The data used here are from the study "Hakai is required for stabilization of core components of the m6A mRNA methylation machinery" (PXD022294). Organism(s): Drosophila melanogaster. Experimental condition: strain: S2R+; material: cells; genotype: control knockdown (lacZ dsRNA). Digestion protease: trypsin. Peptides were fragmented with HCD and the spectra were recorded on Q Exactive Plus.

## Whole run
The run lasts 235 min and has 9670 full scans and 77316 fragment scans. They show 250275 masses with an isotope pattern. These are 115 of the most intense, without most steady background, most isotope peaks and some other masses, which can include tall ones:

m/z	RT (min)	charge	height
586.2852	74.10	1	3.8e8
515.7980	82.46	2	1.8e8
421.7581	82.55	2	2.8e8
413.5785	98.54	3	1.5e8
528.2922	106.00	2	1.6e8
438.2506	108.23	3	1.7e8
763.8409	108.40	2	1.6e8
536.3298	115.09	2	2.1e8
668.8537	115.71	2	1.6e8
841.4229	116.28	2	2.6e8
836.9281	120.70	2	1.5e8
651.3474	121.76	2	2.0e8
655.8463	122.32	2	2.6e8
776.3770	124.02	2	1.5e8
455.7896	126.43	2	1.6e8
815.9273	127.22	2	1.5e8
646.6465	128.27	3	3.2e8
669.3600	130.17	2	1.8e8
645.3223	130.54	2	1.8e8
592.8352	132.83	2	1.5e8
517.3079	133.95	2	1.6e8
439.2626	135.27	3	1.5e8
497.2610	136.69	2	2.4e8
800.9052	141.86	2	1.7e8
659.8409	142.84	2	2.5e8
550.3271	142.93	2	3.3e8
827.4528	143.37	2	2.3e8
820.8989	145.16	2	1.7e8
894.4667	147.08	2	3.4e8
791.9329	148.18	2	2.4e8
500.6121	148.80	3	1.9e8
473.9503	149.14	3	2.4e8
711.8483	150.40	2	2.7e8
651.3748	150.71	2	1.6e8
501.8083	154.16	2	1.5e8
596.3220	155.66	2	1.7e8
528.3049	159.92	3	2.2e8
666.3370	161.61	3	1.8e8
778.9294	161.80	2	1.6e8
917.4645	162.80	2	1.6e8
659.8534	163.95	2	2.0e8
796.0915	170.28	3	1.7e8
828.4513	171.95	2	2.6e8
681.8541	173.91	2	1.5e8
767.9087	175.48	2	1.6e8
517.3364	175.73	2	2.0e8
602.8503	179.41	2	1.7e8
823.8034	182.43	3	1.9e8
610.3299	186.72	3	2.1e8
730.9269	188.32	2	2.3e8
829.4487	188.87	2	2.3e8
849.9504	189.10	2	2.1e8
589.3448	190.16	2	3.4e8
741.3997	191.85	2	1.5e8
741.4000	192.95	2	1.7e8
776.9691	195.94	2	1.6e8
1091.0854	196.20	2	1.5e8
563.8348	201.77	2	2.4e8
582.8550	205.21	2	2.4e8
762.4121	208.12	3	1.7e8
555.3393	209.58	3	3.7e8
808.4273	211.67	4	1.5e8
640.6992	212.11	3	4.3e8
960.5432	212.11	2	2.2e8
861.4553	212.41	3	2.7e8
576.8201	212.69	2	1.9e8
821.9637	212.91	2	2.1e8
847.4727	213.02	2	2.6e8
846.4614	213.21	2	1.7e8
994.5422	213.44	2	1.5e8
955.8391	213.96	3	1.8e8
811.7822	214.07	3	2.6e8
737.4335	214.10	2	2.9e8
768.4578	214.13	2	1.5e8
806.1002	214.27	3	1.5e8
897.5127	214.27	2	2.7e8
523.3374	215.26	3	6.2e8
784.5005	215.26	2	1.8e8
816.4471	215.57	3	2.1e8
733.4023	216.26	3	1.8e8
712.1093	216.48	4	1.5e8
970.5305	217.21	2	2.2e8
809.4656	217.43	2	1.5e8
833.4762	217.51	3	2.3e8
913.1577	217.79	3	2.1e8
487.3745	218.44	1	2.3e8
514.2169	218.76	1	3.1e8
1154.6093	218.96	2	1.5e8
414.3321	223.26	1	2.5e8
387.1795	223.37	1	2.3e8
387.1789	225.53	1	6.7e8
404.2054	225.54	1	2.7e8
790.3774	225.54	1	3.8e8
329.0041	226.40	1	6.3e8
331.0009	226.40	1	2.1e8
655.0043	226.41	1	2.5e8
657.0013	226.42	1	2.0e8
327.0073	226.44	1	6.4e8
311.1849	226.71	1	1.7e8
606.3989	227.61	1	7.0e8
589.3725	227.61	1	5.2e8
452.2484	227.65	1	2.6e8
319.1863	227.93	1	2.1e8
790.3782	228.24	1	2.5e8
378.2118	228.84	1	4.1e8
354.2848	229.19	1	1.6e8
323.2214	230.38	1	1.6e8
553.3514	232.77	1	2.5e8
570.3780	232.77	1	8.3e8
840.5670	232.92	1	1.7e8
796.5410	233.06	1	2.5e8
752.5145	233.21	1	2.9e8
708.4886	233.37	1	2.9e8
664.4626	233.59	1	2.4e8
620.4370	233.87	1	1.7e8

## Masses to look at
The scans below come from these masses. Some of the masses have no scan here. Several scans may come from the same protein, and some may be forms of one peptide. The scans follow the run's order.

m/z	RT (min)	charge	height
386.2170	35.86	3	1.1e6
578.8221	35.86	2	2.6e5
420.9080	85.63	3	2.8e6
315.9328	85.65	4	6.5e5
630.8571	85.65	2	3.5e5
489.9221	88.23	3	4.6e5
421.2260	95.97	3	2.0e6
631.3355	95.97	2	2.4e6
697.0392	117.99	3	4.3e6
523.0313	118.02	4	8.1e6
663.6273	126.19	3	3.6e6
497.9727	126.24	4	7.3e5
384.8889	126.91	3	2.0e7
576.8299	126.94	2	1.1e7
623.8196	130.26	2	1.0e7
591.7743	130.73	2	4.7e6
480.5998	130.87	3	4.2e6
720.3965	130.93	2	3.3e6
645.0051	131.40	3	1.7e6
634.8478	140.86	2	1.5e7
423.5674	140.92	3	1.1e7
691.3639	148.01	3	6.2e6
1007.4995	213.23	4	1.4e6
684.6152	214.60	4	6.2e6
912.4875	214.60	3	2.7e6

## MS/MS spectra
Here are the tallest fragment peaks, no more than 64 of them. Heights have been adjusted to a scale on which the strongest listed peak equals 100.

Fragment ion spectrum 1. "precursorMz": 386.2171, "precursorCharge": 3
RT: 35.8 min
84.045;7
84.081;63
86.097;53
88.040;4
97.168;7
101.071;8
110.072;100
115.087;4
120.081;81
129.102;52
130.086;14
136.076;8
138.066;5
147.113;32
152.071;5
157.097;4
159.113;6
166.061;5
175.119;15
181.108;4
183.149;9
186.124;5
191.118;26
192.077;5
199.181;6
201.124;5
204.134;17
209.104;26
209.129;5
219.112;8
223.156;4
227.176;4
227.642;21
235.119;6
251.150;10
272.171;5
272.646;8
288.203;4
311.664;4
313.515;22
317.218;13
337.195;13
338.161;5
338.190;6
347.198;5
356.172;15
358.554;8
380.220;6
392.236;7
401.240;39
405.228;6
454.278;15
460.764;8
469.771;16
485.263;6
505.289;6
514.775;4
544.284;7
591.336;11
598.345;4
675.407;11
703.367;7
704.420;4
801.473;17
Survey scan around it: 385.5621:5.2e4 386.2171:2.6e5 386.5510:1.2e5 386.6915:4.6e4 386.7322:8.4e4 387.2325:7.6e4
Identified fragments:
147.113	y1 +K
204.134	y2 +G
317.218	y3 +L
159.113	y3^2+
454.278	y4 +H
227.642	y4^2+
591.336	y5 +H
704.420	y6 +L
801.473	y7 +P
401.240	y7^2+
469.771	y8^2+ +H
313.515	y8^3+
505.289	y9^2+ +A
337.195	y9^3+
219.112	b2 +FA
356.172	b3 +H
703.367	b6 +PLH
129.102	y1-H2O
130.086	y1-NH3
186.124	y2-H2O
338.161	b3-H2O
191.118	a2
181.108	int. AH-CO
209.104	int. AH
223.156	int. LH-CO
235.119	int. HP
251.150	int. LH
485.263	int. HPLH
598.345	int. PLHHL
84.081	immonium K-NH3
86.097	immonium L/I
110.072	immonium H
120.081	immonium F
Call: FAHPLHHLGK
Confidence: 99%
Runners-up: none found

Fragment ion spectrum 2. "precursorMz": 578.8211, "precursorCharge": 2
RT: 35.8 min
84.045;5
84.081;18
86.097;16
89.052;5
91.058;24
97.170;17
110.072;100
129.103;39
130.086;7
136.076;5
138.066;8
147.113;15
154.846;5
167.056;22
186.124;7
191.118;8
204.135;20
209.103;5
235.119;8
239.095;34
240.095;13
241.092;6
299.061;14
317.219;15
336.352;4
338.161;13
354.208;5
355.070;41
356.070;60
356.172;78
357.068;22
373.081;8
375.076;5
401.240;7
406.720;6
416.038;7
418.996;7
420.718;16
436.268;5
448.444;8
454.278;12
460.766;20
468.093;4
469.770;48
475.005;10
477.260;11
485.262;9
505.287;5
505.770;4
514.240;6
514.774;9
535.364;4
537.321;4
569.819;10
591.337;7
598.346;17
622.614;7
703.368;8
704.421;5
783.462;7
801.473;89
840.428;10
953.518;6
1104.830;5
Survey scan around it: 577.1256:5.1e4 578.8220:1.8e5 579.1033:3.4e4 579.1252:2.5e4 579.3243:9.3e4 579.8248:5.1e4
Same neutral mass as scan 1, at another charge and at about the same time. Recurring here: scan 1's y3, y4, y5, y6, y7, y7^2+, y8^2+ and y9^2+.
Identified fragments:
147.113	y1 +K
204.135	y2 +G
317.219	y3 +L
454.278	y4 +H
591.337	y5 +H
704.421	y6 +L
801.473	y7 +P
401.240	y7^2+
469.770	y8^2+ +H
505.287	y9^2+ +A
356.172	b3 +FAH
703.368	b6 +PLH
840.428	b7 +H
420.718	b7^2+
953.518	b8 +L
477.260	b8^2+
505.770	b9^2+ +G
129.103	y1-H2O
130.086	y1-NH3
186.124	y2-H2O
436.268	y4-H2O
338.161	b3-H2O
191.118	a2
569.819	precursor-H2O^2+
209.103	int. AH
235.119	int. HP
485.262	int. HPLH
598.346	int. PLHHL
84.081	immonium K-NH3
86.097	immonium L/I
110.072	immonium H
Call: FAHPLHHLGK
Confidence: 99%
Runners-up: none found

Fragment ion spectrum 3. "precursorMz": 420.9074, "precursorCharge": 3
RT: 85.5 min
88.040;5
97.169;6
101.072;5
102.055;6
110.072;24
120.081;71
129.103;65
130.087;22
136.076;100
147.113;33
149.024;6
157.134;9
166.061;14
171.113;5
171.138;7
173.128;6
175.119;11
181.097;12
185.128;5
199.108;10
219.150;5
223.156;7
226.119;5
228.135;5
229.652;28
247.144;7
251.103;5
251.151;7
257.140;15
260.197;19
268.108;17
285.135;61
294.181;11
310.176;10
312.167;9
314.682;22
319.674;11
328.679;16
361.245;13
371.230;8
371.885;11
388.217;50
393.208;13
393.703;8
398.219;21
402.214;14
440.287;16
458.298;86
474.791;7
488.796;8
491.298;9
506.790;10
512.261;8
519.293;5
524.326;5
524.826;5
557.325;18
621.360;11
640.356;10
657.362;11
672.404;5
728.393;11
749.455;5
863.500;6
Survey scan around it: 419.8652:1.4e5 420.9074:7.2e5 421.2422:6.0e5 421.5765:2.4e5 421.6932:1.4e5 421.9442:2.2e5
Identified fragments:
147.113	y1 +K
260.197	y2 +L
361.245	y3 +T
458.298	y4 +P
229.652	y4^2+
621.360	y5 +Y
749.455	y6 +K
863.500	y7 +N
488.796	y8^2+ +I
557.325	y9^2+ +H
371.885	y9^3+
285.135	b2 +FH
398.219	b3 +I
512.261	b4 +N
640.356	b5 +K
402.214	b6^2+ +Y
129.103	y1-H2O
130.087	y1-NH3
440.287	y4-H2O
312.167	b5-NH3^2+
393.208	b6-H2O^2+
393.703	b6-NH3^2+
257.140	a2
171.113	int. PT-CO
181.097	int. PT-H2O
199.108	int. PT
223.156	int. HI-CO
228.135	int. IN
251.151	int. HI
519.293	int. INKY
110.072	immonium H
120.081	immonium F
136.076	immonium Y
Call: FHINKYPTLK
Confidence: 99%
Runners-up: none found

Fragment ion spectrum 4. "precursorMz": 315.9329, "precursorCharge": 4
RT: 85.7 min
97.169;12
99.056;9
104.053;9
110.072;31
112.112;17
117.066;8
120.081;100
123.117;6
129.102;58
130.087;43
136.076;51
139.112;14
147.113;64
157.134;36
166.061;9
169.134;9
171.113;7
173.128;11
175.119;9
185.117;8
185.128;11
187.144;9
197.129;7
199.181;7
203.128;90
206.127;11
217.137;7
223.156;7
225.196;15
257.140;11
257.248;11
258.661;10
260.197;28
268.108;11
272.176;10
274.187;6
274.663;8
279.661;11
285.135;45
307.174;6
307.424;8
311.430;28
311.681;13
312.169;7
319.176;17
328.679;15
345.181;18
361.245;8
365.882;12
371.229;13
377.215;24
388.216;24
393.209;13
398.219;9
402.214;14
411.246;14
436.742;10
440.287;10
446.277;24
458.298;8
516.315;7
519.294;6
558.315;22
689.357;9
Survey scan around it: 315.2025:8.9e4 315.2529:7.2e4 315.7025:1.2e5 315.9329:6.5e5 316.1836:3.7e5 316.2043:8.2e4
Same neutral mass as scan 3, at another charge and at about the same time. Recurring here: scan 3's b2, b3, b6^2+, y1, y2, y3 and y4.
Identified fragments:
147.113	y1 +K
260.197	y2 +L
361.245	y3 +T
458.298	y4 +P
285.135	b2 +FH
398.219	b3 +I
402.214	b6^2+ +NKY
129.102	y1-H2O
130.087	y1-NH3
440.287	y4-H2O
312.169	b5-NH3^2+
393.209	b6-H2O^2+
257.140	a2
311.430	precursor-H2O^4+
519.294	int. INKY
110.072	immonium H
120.081	immonium F
136.076	immonium Y
311.681	precursor-H2O^4+ isotope
Call: FHINKYPTLK
Confidence: 99%
Runners-up: none found

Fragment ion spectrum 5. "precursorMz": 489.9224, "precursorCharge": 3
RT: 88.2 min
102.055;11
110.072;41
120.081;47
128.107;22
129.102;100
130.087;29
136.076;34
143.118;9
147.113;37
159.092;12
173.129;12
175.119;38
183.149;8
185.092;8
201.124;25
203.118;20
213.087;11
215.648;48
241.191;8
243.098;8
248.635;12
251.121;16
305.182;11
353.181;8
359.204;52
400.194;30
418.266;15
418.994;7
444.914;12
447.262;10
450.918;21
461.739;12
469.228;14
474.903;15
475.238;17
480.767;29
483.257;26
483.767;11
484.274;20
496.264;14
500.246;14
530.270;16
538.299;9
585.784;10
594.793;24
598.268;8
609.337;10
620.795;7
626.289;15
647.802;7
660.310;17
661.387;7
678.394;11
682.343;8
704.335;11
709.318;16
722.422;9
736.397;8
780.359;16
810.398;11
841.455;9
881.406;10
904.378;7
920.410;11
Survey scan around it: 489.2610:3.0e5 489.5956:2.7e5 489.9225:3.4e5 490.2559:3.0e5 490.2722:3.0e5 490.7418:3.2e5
Identified fragments:
147.113	y1 +K
678.394	y5
841.455	y6 +Y
400.194	b3 +RDQ
626.289	b5 +PE
904.378	b7 +YD
129.102	y1-H2O
130.087	y1-NH3
102.055	immonium E
120.081	immonium F
136.076	immonium Y
Call: RDQPEYDIFRK as its M+1 isotope
Confidence: 60%
Runners-up: something else, probability 40%

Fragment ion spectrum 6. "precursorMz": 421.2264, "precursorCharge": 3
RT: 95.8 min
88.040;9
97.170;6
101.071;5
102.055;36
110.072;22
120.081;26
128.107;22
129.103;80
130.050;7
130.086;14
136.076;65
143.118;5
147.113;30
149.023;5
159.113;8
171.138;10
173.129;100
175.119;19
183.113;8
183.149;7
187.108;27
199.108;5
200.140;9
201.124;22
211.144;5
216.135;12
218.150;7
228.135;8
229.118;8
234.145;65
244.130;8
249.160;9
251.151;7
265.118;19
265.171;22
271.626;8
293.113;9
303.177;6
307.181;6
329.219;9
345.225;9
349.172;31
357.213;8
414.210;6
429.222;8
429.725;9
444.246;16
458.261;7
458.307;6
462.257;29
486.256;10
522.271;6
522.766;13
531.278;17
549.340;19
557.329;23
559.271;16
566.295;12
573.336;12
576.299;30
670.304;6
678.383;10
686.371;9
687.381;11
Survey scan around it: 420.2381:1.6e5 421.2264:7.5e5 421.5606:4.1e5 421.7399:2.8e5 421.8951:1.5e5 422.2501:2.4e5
Identified fragments:
147.113	y1 +K
234.145	y2 +S
349.172	y3 +D
462.257	y4 +L
576.299	y5 +N
531.278	y9^2+
201.124	b2 +SL
329.219	b3 +K
444.246	b4 +D
557.329	b5 +L
686.371	b6 +E
129.103	y1-H2O
130.086	y1-NH3
216.135	y2-H2O
559.271	y5-NH3
522.271	y9-H2O^2+
522.766	y9-NH3^2+
183.113	b2-H2O
173.129	a2
200.140	int. NL-CO
228.135	int. NL
229.118	int. DL
244.130	int. KD
357.213	int. LKD
486.256	int. KDLE
88.040	immonium D
102.055	immonium E
Call: SLKDLENLDSK
Confidence: 99%
Runners-up: none found

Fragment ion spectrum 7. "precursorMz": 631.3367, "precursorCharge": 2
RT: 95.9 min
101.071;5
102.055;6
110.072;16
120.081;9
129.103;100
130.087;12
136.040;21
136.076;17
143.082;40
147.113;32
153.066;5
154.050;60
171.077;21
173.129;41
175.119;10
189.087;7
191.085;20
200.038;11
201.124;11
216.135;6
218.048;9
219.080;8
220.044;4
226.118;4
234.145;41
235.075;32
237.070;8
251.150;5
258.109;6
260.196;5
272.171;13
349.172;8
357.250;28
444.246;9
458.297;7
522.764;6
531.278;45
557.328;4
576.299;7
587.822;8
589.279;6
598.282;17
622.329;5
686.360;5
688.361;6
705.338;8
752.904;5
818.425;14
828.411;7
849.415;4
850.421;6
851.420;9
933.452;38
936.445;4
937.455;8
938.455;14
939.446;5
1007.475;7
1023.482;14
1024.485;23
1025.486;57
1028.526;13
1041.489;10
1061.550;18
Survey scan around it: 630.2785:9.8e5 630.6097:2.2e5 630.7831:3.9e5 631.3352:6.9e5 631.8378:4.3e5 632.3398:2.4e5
Same neutral mass as scan 6, in a different charge state and at about the same time. Recurring here: scan 6's b2, b4, b5, y1, y2, y3, y5 and y9^2+.
Identified fragments:
147.113	y1 +K
234.145	y2 +S
349.172	y3 +D
576.299	y5 +NL
705.338	y6 +E
818.425	y7 +L
933.452	y8 +D
1061.550	y9 +K
531.278	y9^2+
587.822	y10^2+ +L
201.124	b2 +SL
444.246	b4 +KD
557.328	b5 +L
1028.526	b9
129.103	y1-H2O
130.087	y1-NH3
216.135	y2-H2O
522.764	y9-NH3^2+
173.129	a2
622.329	precursor-H2O^2+
102.055	immonium E
Call: SLKDLENLDSK
Confidence: 99%
Runners-up: none found

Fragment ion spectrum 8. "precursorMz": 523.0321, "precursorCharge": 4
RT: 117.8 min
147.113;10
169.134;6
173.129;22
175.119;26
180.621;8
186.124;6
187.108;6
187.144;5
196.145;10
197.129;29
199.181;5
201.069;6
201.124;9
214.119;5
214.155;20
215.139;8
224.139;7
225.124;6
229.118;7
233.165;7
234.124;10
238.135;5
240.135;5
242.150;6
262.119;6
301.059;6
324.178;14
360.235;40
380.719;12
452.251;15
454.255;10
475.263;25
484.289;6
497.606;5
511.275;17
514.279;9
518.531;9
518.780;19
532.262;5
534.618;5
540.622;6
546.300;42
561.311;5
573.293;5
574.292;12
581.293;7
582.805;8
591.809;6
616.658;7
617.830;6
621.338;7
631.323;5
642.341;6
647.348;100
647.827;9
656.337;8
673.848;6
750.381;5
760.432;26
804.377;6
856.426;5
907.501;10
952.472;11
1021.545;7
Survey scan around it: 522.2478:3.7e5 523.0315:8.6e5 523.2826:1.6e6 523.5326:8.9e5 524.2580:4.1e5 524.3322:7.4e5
Identified fragments:
175.119	y1 +R
360.235	y3 +GK
180.621	y3^2+
475.263	y4 +D
238.135	y4^2+
546.300	y5 +A
647.348	y6 +T
324.178	y6^2+
760.432	y7 +L
380.719	y7^2+
907.501	y8 +F
454.255	y8^2+
1021.545	y9 +N
511.275	y9^2+
617.830	y11^2+ +NV
497.606	y13^3+ +KQ
540.622	y14^3+ +E
616.658	y16^3+ +LD
242.150	b2 +QL
591.809	b10^2+
224.139	b2-H2O
225.124	b2-NH3
452.251	b4-H2O
581.293	b5-H2O
952.472	b8-NH3
582.805	b10-H2O^2+
656.337	b11-H2O^2+
214.155	a2
518.531	precursor-H2O^4+
518.780	precursor-NH3^4+
186.124	int. GK
187.144	int. LT-CO
197.129	int. LT-H2O
201.124	int. LD-CO
214.119	int. NV
215.139	int. LT
229.118	int. LD
234.124	int. NF-CO
262.119	int. NF
Call: QLLDEKQNVNFLTADGKR
Confidence: 99%
Runners-up: none found

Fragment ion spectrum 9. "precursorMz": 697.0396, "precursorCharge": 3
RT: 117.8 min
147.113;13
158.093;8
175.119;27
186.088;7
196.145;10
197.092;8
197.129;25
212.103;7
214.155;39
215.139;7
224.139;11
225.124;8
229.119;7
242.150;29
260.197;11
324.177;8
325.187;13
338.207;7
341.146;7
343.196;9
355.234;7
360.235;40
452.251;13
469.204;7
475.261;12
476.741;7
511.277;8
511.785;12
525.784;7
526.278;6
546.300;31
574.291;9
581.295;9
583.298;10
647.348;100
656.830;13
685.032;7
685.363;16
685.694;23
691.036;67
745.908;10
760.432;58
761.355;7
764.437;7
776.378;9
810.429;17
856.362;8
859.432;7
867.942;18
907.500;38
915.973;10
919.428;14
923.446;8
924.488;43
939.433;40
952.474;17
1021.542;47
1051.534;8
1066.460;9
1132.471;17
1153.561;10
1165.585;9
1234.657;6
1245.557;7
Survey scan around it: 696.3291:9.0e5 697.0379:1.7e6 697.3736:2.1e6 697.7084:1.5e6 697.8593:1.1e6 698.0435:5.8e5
The same neutral mass as scan 8, in a different charge state and at about the same time. Shared peaks include that scan's y4, y5, y6, y6^2+, y7, y8, y9 and y9^2+.
Identified fragments:
175.119	y1 +R
360.235	y3 +GK
475.261	y4 +D
546.300	y5 +A
647.348	y6 +T
324.177	y6^2+
760.432	y7 +L
907.500	y8 +F
1021.542	y9 +N
511.277	y9^2+
1234.657	y11 +NV
745.908	y13^2+ +KQ
810.429	y14^2+ +E
867.942	y15^2+ +D
924.488	y16^2+ +L
242.150	b2 +QL
355.234	b3 +L
158.093	y1-NH3
859.432	y15-NH3^2+
915.973	y16-NH3^2+
224.139	b2-H2O
225.124	b2-NH3
338.207	b3-NH3
452.251	b4-H2O
581.295	b5-H2O
952.474	b8-NH3
476.741	b8-NH3^2+
1051.534	b9-NH3
525.784	b9-H2O^2+
526.278	b9-NH3^2+
1165.585	b10-NH3
583.298	b10-NH3^2+
656.830	b11-NH3^2+
214.155	a2
691.036	precursor-H2O^3+
197.129	int. LT-H2O
215.139	int. LT
229.119	int. LD
Call: QLLDEKQNVNFLTADGKR
Confidence: 99%
Runners-up: none found

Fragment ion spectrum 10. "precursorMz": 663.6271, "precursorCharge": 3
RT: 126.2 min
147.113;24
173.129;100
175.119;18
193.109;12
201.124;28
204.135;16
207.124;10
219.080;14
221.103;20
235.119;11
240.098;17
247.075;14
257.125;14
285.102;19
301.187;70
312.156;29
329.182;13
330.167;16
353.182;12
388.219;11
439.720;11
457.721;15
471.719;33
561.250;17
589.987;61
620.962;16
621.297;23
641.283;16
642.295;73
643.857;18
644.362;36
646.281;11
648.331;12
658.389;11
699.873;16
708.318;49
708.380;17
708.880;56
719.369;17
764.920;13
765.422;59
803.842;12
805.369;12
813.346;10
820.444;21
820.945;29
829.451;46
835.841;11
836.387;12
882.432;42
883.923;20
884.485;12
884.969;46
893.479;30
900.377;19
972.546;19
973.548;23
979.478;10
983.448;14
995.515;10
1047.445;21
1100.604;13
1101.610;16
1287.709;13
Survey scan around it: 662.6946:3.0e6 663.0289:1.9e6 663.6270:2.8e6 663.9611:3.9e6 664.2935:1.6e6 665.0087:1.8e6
Identified fragments:
147.113	y1 +K
204.135	y2 +G
301.187	y3 +P
388.219	y4 +S
813.346	y7 +DM[Oxidation]Y
900.377	y8 +S
1047.445	y9 +F
641.283	y11^2+ +PH
285.102	b2 +HM[Oxidation]
561.250	b4 +YL
708.318	b5 +F
805.369	b6 +P
471.719	b7^2+ +H
646.281	b10^2+ +FSD
983.448	y9-CH4SO
221.103	b2-CH4SO
835.841	b13-H2O^2+
642.295	precursor-CH4SO^3+
Call: HM[Oxidation]YLFPHFSDM[Oxidation]YSPGK
Confidence: 99%
Runners-up: none found
Likely interfering peptide: SLQQLESVQGEKQELLR, charge 3, m/z 662.36; its peaks: y1 175.119, b2 201.124, b3 329.182, y5 658.389, y8 972.546, y9 1100.604

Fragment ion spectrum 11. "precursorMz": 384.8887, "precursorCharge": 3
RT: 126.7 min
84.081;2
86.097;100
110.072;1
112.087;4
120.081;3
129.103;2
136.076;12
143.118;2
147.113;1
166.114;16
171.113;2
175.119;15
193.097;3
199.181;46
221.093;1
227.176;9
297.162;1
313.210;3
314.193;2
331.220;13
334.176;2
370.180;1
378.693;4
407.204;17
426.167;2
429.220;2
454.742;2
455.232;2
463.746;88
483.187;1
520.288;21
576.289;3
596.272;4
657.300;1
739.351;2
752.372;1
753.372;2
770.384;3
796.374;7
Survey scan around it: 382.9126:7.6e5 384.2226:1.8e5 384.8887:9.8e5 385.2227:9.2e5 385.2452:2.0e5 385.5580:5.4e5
Identified fragments:
175.119	y1 +R
331.220	y2 +R
166.114	y2^2+
297.162	y4^2+ +FD
378.693	y5^2+ +Y
407.204	y6^2+ +G
463.746	y7^2+ +L
520.288	y8^2+ +I
227.176	b2 +LI
313.210	y2-H2O
314.193	y2-NH3
429.220	y3-NH3
576.289	y4-NH3
739.351	y5-NH3
370.180	y5-NH3^2+
796.374	y6-NH3
454.742	y7-H2O^2+
455.232	y7-NH3^2+
199.181	a2
143.118	int. LG-CO
171.113	int. LG
193.097	int. GY-CO
221.093	int. GY
334.176	int. LGY
426.167	int. YFD
483.187	int. GYFD
86.097	immonium L/I
112.087	immonium R-NH3
120.081	immonium F
136.076	immonium Y
Call: LILGYFDRR
Confidence: 99%
Runners-up: none found

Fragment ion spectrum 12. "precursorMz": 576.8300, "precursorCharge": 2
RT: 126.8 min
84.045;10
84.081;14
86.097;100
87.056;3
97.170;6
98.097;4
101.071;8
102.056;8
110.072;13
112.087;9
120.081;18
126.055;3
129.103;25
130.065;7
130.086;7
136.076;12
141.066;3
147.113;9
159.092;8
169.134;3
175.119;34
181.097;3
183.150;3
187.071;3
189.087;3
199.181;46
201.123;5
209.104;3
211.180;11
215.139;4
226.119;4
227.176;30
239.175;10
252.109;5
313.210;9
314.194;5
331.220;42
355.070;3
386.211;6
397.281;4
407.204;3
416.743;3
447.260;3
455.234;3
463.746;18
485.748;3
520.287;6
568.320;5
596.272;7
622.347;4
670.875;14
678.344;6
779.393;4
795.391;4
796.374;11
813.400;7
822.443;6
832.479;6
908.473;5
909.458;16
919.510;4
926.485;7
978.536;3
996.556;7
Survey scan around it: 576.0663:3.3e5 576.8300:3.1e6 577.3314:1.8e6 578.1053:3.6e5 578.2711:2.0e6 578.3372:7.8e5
The same neutral mass as scan 11, at another charge and at about the same time. The peaks in common include scan 11's b2, y1, y2, y6^2+, y7^2+ and y8^2+.
Identified fragments:
175.119	y1 +R
331.220	y2 +R
813.400	y6
407.204	y6^2+
926.485	y7 +L
463.746	y7^2+
520.287	y8^2+ +I
227.176	b2 +LI
397.281	b4 +LG
822.443	b7 +YFD
978.536	b8 +R
313.210	y2-H2O
314.194	y2-NH3
795.391	y6-H2O
796.374	y6-NH3
908.473	y7-H2O
909.458	y7-NH3
455.234	y7-NH3^2+
199.181	a2
568.320	precursor-NH3^2+
447.260	int. ILGY
86.097	immonium L/I
112.087	immonium R-NH3
120.081	immonium F
136.076	immonium Y
Call: LILGYFDRR
Confidence: 99%
Runners-up: none found

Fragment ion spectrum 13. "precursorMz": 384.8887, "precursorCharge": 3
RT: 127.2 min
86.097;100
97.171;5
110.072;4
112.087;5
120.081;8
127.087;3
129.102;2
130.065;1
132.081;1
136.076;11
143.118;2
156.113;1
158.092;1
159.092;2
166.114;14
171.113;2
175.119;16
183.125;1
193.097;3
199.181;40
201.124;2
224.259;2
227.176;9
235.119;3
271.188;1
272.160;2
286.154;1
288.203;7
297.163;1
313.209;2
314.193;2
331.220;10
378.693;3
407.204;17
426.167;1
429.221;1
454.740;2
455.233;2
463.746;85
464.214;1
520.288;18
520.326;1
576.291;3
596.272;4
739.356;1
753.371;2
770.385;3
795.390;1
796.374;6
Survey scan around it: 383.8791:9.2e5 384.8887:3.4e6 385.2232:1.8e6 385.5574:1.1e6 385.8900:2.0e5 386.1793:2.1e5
Same precursor as scan 11 and at about the same time. The peaks in common include that scan's y1, y2, y2^2+, y4^2+, y5^2+, y6^2+, y7^2+ and y8^2+.
Identified fragments:
175.119	y1 +R
331.220	y2 +R
166.114	y2^2+
297.163	y4^2+ +FD
378.693	y5^2+ +Y
407.204	y6^2+ +G
463.746	y7^2+ +L
520.288	y8^2+ +I
227.176	b2 +LI
158.092	y1-NH3
313.209	y2-H2O
314.193	y2-NH3
429.221	y3-NH3
576.291	y4-NH3
739.356	y5-NH3
795.390	y6-H2O
796.374	y6-NH3
454.740	y7-H2O^2+
455.233	y7-NH3^2+
199.181	a2
143.118	int. LG-CO
171.113	int. LG
426.167	int. YFD
86.097	immonium L/I
112.087	immonium R-NH3
120.081	immonium F
136.076	immonium Y
Call: LILGYFDRR
Confidence: 99%
Runners-up: none found

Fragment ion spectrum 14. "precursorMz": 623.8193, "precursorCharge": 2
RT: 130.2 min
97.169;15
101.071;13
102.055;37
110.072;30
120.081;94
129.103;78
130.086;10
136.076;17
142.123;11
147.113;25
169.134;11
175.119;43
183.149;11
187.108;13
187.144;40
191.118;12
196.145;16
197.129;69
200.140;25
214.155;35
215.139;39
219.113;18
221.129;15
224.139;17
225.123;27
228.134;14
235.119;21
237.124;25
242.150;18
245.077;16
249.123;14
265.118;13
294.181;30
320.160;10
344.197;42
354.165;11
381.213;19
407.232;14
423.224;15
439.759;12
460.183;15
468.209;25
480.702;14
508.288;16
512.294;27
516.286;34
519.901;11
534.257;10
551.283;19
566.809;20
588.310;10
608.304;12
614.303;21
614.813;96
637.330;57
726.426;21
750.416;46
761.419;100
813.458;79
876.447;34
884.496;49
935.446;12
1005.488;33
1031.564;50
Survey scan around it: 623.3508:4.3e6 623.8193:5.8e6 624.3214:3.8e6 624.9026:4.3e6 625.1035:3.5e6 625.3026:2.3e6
Identified fragments:
147.113	y1 +K
294.181	y2 +F
423.224	y3 +E
551.283	y4 +Q
761.419	y6 +PI
381.213	y6^2+
876.447	y7 +D
1005.488	y8 +E
242.150	b2 +QL
129.103	y1-H2O
130.086	y1-NH3
534.257	y4-NH3
224.139	b2-H2O
225.123	b2-NH3
354.165	b3-NH3
468.209	b4-H2O
935.446	b8-H2O
101.071	a1
214.155	a2
614.813	precursor-H2O^2+
102.055	immonium E
120.081	immonium F
Call: QLEDPIQEFK
Confidence: 99%
Runners-up: none found

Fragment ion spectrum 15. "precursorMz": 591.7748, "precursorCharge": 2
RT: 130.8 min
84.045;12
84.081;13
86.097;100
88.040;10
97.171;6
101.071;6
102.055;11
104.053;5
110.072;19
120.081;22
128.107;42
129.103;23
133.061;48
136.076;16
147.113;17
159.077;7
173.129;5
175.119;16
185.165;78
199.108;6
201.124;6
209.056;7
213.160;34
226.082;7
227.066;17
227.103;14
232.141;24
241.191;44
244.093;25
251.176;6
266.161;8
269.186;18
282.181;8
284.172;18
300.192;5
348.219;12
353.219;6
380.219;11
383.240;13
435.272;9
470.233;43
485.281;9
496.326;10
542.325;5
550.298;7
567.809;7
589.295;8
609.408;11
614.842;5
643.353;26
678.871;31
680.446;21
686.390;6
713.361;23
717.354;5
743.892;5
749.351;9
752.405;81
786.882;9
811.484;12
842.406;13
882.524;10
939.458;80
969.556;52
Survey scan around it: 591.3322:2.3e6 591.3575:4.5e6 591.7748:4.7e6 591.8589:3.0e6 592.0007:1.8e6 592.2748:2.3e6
Identified fragments:
175.119	y1 +R
435.272	y3 +IF
550.298	y4 +D
713.361	y5 +Y
842.406	y6 +E
939.458	y7 +P
470.233	y7^2+
244.093	b2 +DQ
226.082	b2-H2O
227.066	b2-NH3
88.040	a1
84.045	immonium E-H2O
86.097	immonium L/I
101.071	immonium Q
102.055	immonium E
120.081	immonium F
136.076	immonium Y
Call: DQPEYDIFR
Confidence: 99%
Runners-up: none found
Likely interfering peptide: VLSAMAIIVHK, charge 2, m/z 591.36; its peaks: y1 147.113, b2 213.160, y2 284.172, b3 300.192, y3 383.240, y4 496.326, y5 609.408, y6 680.446, b7 686.390, y7 811.484, y8 882.524, y9 969.556

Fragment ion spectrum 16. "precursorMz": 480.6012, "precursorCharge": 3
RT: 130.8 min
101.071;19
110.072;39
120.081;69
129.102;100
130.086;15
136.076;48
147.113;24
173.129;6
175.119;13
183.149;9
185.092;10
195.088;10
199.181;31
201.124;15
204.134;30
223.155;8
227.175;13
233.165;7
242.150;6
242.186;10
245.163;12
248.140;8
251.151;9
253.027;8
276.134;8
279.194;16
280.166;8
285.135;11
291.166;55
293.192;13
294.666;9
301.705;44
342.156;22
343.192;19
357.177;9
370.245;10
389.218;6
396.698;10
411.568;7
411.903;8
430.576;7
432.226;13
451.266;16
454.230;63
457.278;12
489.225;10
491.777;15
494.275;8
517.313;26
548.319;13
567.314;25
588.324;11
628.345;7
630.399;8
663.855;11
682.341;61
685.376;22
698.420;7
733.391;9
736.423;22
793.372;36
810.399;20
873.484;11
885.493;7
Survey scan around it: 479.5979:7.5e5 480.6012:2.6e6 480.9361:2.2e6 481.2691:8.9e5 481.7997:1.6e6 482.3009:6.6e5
Identified fragments:
147.113	y1 +K
204.134	y2 +G
291.166	y3 +S
454.230	y4 +Y
567.314	y5 +L
682.341	y6 +D
810.399	y7 +Q
663.855	y11^2+
242.186	b2 +LK
370.245	b3 +Q
517.313	b4 +F
630.399	b5 +L
873.484	b7 +QD
129.102	y1-H2O
130.086	y1-NH3
793.372	y7-NH3
396.698	y7-H2O^2+
242.150	int. LQ
248.140	int. QF-CO
276.134	int. QF
357.177	int. LQD
389.218	int. QFL
101.071	immonium Q
120.081	immonium F
136.076	immonium Y
Call: LKQFLQDLYSGK
Confidence: 99%
Runners-up: none found

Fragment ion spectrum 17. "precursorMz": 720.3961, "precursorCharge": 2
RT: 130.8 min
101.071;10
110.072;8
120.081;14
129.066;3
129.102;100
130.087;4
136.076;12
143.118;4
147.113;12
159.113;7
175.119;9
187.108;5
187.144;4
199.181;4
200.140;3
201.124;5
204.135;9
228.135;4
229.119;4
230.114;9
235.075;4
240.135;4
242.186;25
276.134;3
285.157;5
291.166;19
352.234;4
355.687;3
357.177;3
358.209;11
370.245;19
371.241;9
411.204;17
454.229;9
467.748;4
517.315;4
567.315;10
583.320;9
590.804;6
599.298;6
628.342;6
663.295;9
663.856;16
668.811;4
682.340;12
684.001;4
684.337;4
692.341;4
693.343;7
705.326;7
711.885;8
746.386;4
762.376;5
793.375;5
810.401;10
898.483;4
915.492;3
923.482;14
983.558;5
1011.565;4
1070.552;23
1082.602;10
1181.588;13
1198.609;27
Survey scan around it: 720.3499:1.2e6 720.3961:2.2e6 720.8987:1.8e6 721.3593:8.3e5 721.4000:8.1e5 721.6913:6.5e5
The same neutral mass as scan 16, in a different charge state and at about the same time. Recurring here: scan 16's y1, y2, y3, y4, y5, y6, y7 and y11^2+.
Identified fragments:
147.113	y1 +K
204.135	y2 +G
291.166	y3 +S
454.229	y4 +Y
567.315	y5 +L
682.340	y6 +D
810.401	y7 +Q
923.482	y8 +L
1070.552	y9 +F
1198.609	y10 +Q
663.856	y11^2+ +K
242.186	b2 +LK
370.245	b3 +Q
517.315	b4 +F
129.102	y1-H2O
130.087	y1-NH3
187.108	y2-NH3
793.375	y7-NH3
1181.588	y10-NH3
590.804	y10-H2O^2+
352.234	b3-H2O
711.885	precursor-NH3^2+
201.124	int. DL-CO
229.119	int. DL
276.134	int. QF
357.177	int. LQD
101.071	immonium Q
120.081	immonium F
136.076	immonium Y
Call: LKQFLQDLYSGK
Confidence: 99%
Runners-up: none found

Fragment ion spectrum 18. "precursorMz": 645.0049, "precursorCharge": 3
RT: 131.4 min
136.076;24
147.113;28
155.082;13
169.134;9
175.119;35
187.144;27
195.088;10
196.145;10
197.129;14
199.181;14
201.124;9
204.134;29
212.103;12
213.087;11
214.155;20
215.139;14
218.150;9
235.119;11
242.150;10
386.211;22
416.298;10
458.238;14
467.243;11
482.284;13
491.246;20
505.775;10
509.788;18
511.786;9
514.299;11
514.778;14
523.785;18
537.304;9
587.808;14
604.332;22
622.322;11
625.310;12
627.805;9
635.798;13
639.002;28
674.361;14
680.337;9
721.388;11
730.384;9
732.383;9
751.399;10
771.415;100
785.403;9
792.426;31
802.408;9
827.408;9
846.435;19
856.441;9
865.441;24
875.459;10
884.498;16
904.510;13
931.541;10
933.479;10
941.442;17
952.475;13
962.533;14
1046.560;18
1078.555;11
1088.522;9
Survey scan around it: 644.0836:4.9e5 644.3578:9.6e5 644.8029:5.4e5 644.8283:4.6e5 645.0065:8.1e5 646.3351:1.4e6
Relative to scan 9, this peptide measures about 156.10 Da lighter. Recurring here: that scan's b2. Moved by the same mass: scan 9's y3 to 204.134 (y2 here), y6 to 491.246 (y5 here), y7 to 604.332 (y6 here), y8 to 751.399 (y7 here), y9 to 865.441 (y8 here).
Identified fragments:
147.113	y1 +K
204.134	y2 +G
491.246	y5 +TAD
604.332	y6 +L
751.399	y7 +F
865.441	y8 +N
1078.555	y10 +NV
732.383	y13^2+ +EKQ
846.435	y15^2+ +LD
242.150	b2 +QL
952.475	b8-NH3
856.441	b15-H2O^2+
214.155	a2
639.002	precursor-H2O^3+
Call: QLLDEKQNVNFLTADGK
Confidence: 99%
Runners-up: none found

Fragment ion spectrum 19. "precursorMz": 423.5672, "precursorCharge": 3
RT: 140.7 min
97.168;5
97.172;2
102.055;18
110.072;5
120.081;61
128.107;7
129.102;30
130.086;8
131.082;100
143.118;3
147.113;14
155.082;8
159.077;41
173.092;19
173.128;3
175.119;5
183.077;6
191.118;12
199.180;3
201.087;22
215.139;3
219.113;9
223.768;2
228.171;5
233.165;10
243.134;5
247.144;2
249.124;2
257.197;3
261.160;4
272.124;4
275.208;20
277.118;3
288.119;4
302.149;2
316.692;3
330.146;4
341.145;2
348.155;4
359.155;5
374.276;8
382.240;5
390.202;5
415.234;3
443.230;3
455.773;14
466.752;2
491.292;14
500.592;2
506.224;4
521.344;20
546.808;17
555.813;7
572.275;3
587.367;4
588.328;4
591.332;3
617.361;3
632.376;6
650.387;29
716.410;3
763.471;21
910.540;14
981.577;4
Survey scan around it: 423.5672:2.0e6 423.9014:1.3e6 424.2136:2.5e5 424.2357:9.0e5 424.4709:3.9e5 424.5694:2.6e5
Identified fragments:
147.113	y1 +K
275.208	y2 +K
374.276	y3 +V
521.344	y4 +F
650.387	y5 +E
763.471	y6 +L
382.240	y6^2+
910.540	y7 +F
455.773	y7^2+
981.577	y8 +A
491.292	y8^2+
555.813	y9^2+ +E
591.332	y10^2+ +A
159.077	b2 +SA
288.119	b3 +E
359.155	b4 +A
506.224	b5 +F
129.102	y1-H2O
130.086	y1-NH3
257.197	y2-H2O
632.376	y5-H2O
316.692	y5-H2O^2+
546.808	y9-H2O^2+
341.145	b4-H2O
131.082	a2
173.092	int. AE-CO
183.077	int. AE-H2O
191.118	int. AF-CO
201.087	int. AE
215.139	int. LE-CO
219.113	int. AF
228.171	int. VK
233.165	int. FL-CO
243.134	int. LE
247.144	int. FV
249.124	int. EF-CO
261.160	int. FL
272.124	int. AEA
277.118	int. EF
330.146	int. EAF-H2O
348.155	int. EAF
390.202	int. FLE
102.055	immonium E
120.081	immonium F
Call: SAEAFLEFVKK
Confidence: 99%
Runners-up: none found

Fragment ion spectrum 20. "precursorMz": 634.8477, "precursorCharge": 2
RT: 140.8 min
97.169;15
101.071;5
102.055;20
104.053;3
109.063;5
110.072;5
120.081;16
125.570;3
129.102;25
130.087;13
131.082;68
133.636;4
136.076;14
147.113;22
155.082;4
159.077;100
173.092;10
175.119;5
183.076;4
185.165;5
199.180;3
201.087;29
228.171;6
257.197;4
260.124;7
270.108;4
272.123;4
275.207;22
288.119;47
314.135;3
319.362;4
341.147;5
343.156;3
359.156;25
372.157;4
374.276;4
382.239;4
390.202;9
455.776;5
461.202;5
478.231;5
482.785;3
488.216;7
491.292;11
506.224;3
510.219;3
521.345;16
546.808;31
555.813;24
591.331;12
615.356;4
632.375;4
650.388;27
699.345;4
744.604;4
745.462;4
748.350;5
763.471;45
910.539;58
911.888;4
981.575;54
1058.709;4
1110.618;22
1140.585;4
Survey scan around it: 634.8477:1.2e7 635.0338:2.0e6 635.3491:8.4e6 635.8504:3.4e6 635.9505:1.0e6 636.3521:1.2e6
The same neutral mass as scan 19, at another charge and at about the same time. Shared peaks include that scan's y6, y6^2+, y7, y7^2+, y8, y8^2+, y9^2+ and y10^2+.
Identified fragments:
147.113	y1 +K
275.207	y2 +K
374.276	y3 +V
521.345	y4 +F
650.388	y5 +E
763.471	y6 +L
382.239	y6^2+
910.539	y7 +F
455.776	y7^2+
981.575	y8 +A
491.292	y8^2+
1110.618	y9 +E
555.813	y9^2+
591.331	y10^2+ +A
159.077	b2 +SA
288.119	b3 +E
359.156	b4 +A
506.224	b5 +F
748.350	b7 +LE
129.102	y1-H2O
130.087	y1-NH3
257.197	y2-H2O
632.375	y5-H2O
745.462	y6-H2O
546.808	y9-H2O^2+
270.108	b3-H2O
341.147	b4-H2O
488.216	b5-H2O
131.082	a2
260.124	a3
478.231	a5
173.092	int. AE-CO
183.076	int. AE-H2O
201.087	int. AE
228.171	int. VK
272.123	int. AEA
390.202	int. FLE
102.055	immonium E
120.081	immonium F
Call: SAEAFLEFVKK
Confidence: 99%
Runners-up: none found

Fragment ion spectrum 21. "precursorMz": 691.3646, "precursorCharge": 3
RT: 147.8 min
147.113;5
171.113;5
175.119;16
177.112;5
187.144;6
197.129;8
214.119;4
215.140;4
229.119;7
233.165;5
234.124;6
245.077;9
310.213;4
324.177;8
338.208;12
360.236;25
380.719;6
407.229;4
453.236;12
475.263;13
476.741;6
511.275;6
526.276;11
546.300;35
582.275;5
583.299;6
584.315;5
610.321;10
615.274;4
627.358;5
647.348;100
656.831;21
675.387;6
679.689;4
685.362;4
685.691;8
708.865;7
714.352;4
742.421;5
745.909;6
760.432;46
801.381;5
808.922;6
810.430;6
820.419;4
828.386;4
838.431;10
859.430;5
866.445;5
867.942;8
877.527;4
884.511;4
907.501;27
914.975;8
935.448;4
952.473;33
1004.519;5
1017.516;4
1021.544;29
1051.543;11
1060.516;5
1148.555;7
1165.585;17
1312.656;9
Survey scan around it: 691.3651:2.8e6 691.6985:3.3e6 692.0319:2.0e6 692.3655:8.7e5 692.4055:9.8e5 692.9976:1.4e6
Relative to scan 9, this peptide measures about 17.03 Da lighter. Recurring here: that scan's y6^2+, y7, y8, y9, y9^2+, y13^2+, y14^2+ and y15^2+. Shifted by that mass: scan 9's b3 to 338.208.
Identified fragments:
175.119	y1 +R
360.236	y3 +GK
475.263	y4 +D
546.300	y5 +A
647.348	y6 +T
324.177	y6^2+
760.432	y7 +L
380.719	y7^2+
907.501	y8 +F
1021.544	y9 +N
511.275	y9^2+
745.909	y13^2+
810.430	y14^2+ +E
867.942	y15^2+ +D
338.208	b3 +[Gln->pyro-Glu]-QLL
453.236	b4 +D
582.275	b5 +E
838.431	b7 +KQ
952.473	b8 +N
476.741	b8^2+
1051.543	b9 +V
526.276	b9^2+
1165.585	b10 +N
583.299	b10^2+
1312.656	b11 +F
656.831	b11^2+
742.421	y7-H2O
1004.519	y9-NH3
859.430	y15-NH3^2+
820.419	b7-H2O
935.448	b8-NH3
1148.555	b10-NH3
197.129	a2
310.213	a3
685.362	precursor-H2O^3+
685.691	precursor-NH3^3+
187.144	int. LT-CO
214.119	int. NV
215.140	int. LT
229.119	int. LD
245.077	int. DE
Call: [Gln->pyro-Glu]-QLLDEKQNVNFLTADGKR
Confidence: 99%
Runners-up: none found

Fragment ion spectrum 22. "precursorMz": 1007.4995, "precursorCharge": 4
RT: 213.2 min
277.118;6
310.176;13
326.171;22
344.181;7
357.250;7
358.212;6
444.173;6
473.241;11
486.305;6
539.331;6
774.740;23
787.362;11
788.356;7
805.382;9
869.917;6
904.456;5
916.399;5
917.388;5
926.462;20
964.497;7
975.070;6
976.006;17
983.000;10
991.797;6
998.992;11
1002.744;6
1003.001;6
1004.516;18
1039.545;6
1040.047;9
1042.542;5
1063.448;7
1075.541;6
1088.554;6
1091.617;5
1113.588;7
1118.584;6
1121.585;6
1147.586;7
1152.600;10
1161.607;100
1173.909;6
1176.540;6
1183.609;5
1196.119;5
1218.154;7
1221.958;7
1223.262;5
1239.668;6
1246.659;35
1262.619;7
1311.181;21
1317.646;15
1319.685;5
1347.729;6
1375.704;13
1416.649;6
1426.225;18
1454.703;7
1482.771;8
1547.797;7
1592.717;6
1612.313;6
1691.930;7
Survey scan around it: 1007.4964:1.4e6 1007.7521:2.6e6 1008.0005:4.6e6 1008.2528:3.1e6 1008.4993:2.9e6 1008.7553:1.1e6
Identified fragments:
310.176	y2 +YK
1004.516	y8
1317.646	y11 +PTD
1454.703	y12 +H
869.917	y14^2+ +FH
926.462	y15^2+ +L
983.000	y16^2+ +I
1039.545	y17^2+ +L
1161.607	y19^2+ +PF
774.740	y19^3+
1218.154	y20^2+ +L
1246.659	y21^2+ +G
1311.181	y22^2+ +E
1375.704	y23^2+ +E
1426.225	y24^2+ +T
1482.771	y25^2+ +L
344.181	b3 +EIT
1176.540	b10
1152.600	y19-H2O^2+
326.171	b3-H2O
473.241	b4-H2O
787.362	b7-H2O
916.399	b8-H2O
917.388	b8-NH3
1003.001	precursor-H2O^4+
277.118	int. FE
358.212	int. LPF
444.173	int. ENAE
1040.047	y17^2+ isotope
Call: EITFENAEELTEEGLPFLILFHHPTDHNSIKDYK
Confidence: 99%
Runners-up: none found

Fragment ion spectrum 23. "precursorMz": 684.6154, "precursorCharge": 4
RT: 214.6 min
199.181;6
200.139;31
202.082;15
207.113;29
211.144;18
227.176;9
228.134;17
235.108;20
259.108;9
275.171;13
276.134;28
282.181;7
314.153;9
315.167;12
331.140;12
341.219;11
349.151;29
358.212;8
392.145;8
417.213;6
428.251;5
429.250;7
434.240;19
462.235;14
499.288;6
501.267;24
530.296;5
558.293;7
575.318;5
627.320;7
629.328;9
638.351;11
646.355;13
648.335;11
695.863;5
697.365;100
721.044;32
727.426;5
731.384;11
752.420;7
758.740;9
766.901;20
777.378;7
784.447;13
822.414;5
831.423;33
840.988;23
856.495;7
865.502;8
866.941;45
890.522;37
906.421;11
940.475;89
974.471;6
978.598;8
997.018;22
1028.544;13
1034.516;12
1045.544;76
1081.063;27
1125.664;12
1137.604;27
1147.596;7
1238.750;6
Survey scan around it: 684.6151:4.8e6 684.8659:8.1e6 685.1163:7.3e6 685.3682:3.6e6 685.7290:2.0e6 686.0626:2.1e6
Identified fragments:
275.171	y3 +AGK
501.267	y5 +PE
648.335	y6 +F
777.378	y7 +E
906.421	y8 +E
1034.516	y9 +K
1147.596	y10 +I
638.351	y11^2+ +K
695.863	y12^2+ +D
731.384	y13^2+ +A
766.901	y14^2+ +A
831.423	y15^2+ +E
866.941	y16^2+ +A
940.475	y17^2+ +F
627.320	y17^3+
997.018	y18^2+ +I
1045.544	y19^2+ +P
697.365	y19^3+
1081.063	y20^2+ +A
721.044	y20^3+
1137.604	y21^2+ +L
758.740	y21^3+
235.108	b2 +FS
349.151	b3 +N
462.235	b4 +I
575.318	b5 +L
646.355	b6 +A
856.495	b8 +PI
822.414	y15-H2O^2+
331.140	b3-H2O
558.293	b5-NH3
629.328	b6-NH3
207.113	a2
434.240	a4
199.181	int. IL-CO
200.139	int. NI-CO
202.082	int. SN
211.144	int. PI
227.176	int. IL
228.134	int. NI
282.181	int. LAP
315.167	int. SNI
341.219	int. NIL
358.212	int. PIF
428.251	int. SNIL
429.250	int. APIF
Call: FSNILAPIFAEAADKIKEEFPEAGK
Confidence: 99%
Runners-up: none found

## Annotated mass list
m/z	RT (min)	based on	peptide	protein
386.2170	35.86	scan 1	FAHPLHHLGK	ERp44
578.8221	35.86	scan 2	FAHPLHHLGK	ERp44
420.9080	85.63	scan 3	FHINKYPTLK	ERp44
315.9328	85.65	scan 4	FHINKYPTLK	ERp44
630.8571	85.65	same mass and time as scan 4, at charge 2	FHINKYPTLK	ERp44
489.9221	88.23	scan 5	RDQPEYDIFRK as its M+1 isotope (uncertain)	ERp44, if the peptide is right
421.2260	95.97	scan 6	SLKDLENLDSK	ERp44
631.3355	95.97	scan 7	SLKDLENLDSK	ERp44
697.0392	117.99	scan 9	QLLDEKQNVNFLTADGKR	ERp44
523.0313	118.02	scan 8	QLLDEKQNVNFLTADGKR	ERp44
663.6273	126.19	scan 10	HM[Oxidation]YLFPHFSDM[Oxidation]YSPGK	ERp44
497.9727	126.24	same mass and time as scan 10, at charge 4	HM[Oxidation]YLFPHFSDM[Oxidation]YSPGK	ERp44
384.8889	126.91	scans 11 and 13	LILGYFDRR	ERp44
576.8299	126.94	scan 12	LILGYFDRR	ERp44
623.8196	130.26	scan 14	QLEDPIQEFK	ERp44
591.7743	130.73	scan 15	DQPEYDIFR	ERp44
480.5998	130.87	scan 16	LKQFLQDLYSGK	ERp44
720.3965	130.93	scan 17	LKQFLQDLYSGK	ERp44
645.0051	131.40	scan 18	QLLDEKQNVNFLTADGK	ERp44
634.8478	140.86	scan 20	SAEAFLEFVKK	ERp44
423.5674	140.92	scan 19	SAEAFLEFVKK	ERp44
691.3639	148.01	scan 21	[Gln->pyro-Glu]-QLLDEKQNVNFLTADGKR	ERp44
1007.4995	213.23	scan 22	EITFENAEELTEEGLPFLILFHHPTDHNSIKDYK	ERp44
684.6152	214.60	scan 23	FSNILAPIFAEAADKIKEEFPEAGK	ERp44
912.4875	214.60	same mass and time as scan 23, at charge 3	FSNILAPIFAEAADKIKEEFPEAGK	ERp44

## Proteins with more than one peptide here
- Scans 1, 2, 3, 4, 6, 7, 8, 9, 10, 11, 12, 13, 14, 15, 16, 17, 18, 19, 20, 21, 22 and 23: 13 peptides of Endoplasmic reticulum protein 44, isoform A (ERp44, Q95TL8). These scans cover residues 64-88, 106-115, 132-163, 166-183, 254-287, 293-320 and 335-362 of its 412 residues. Scan 5 may belong here too.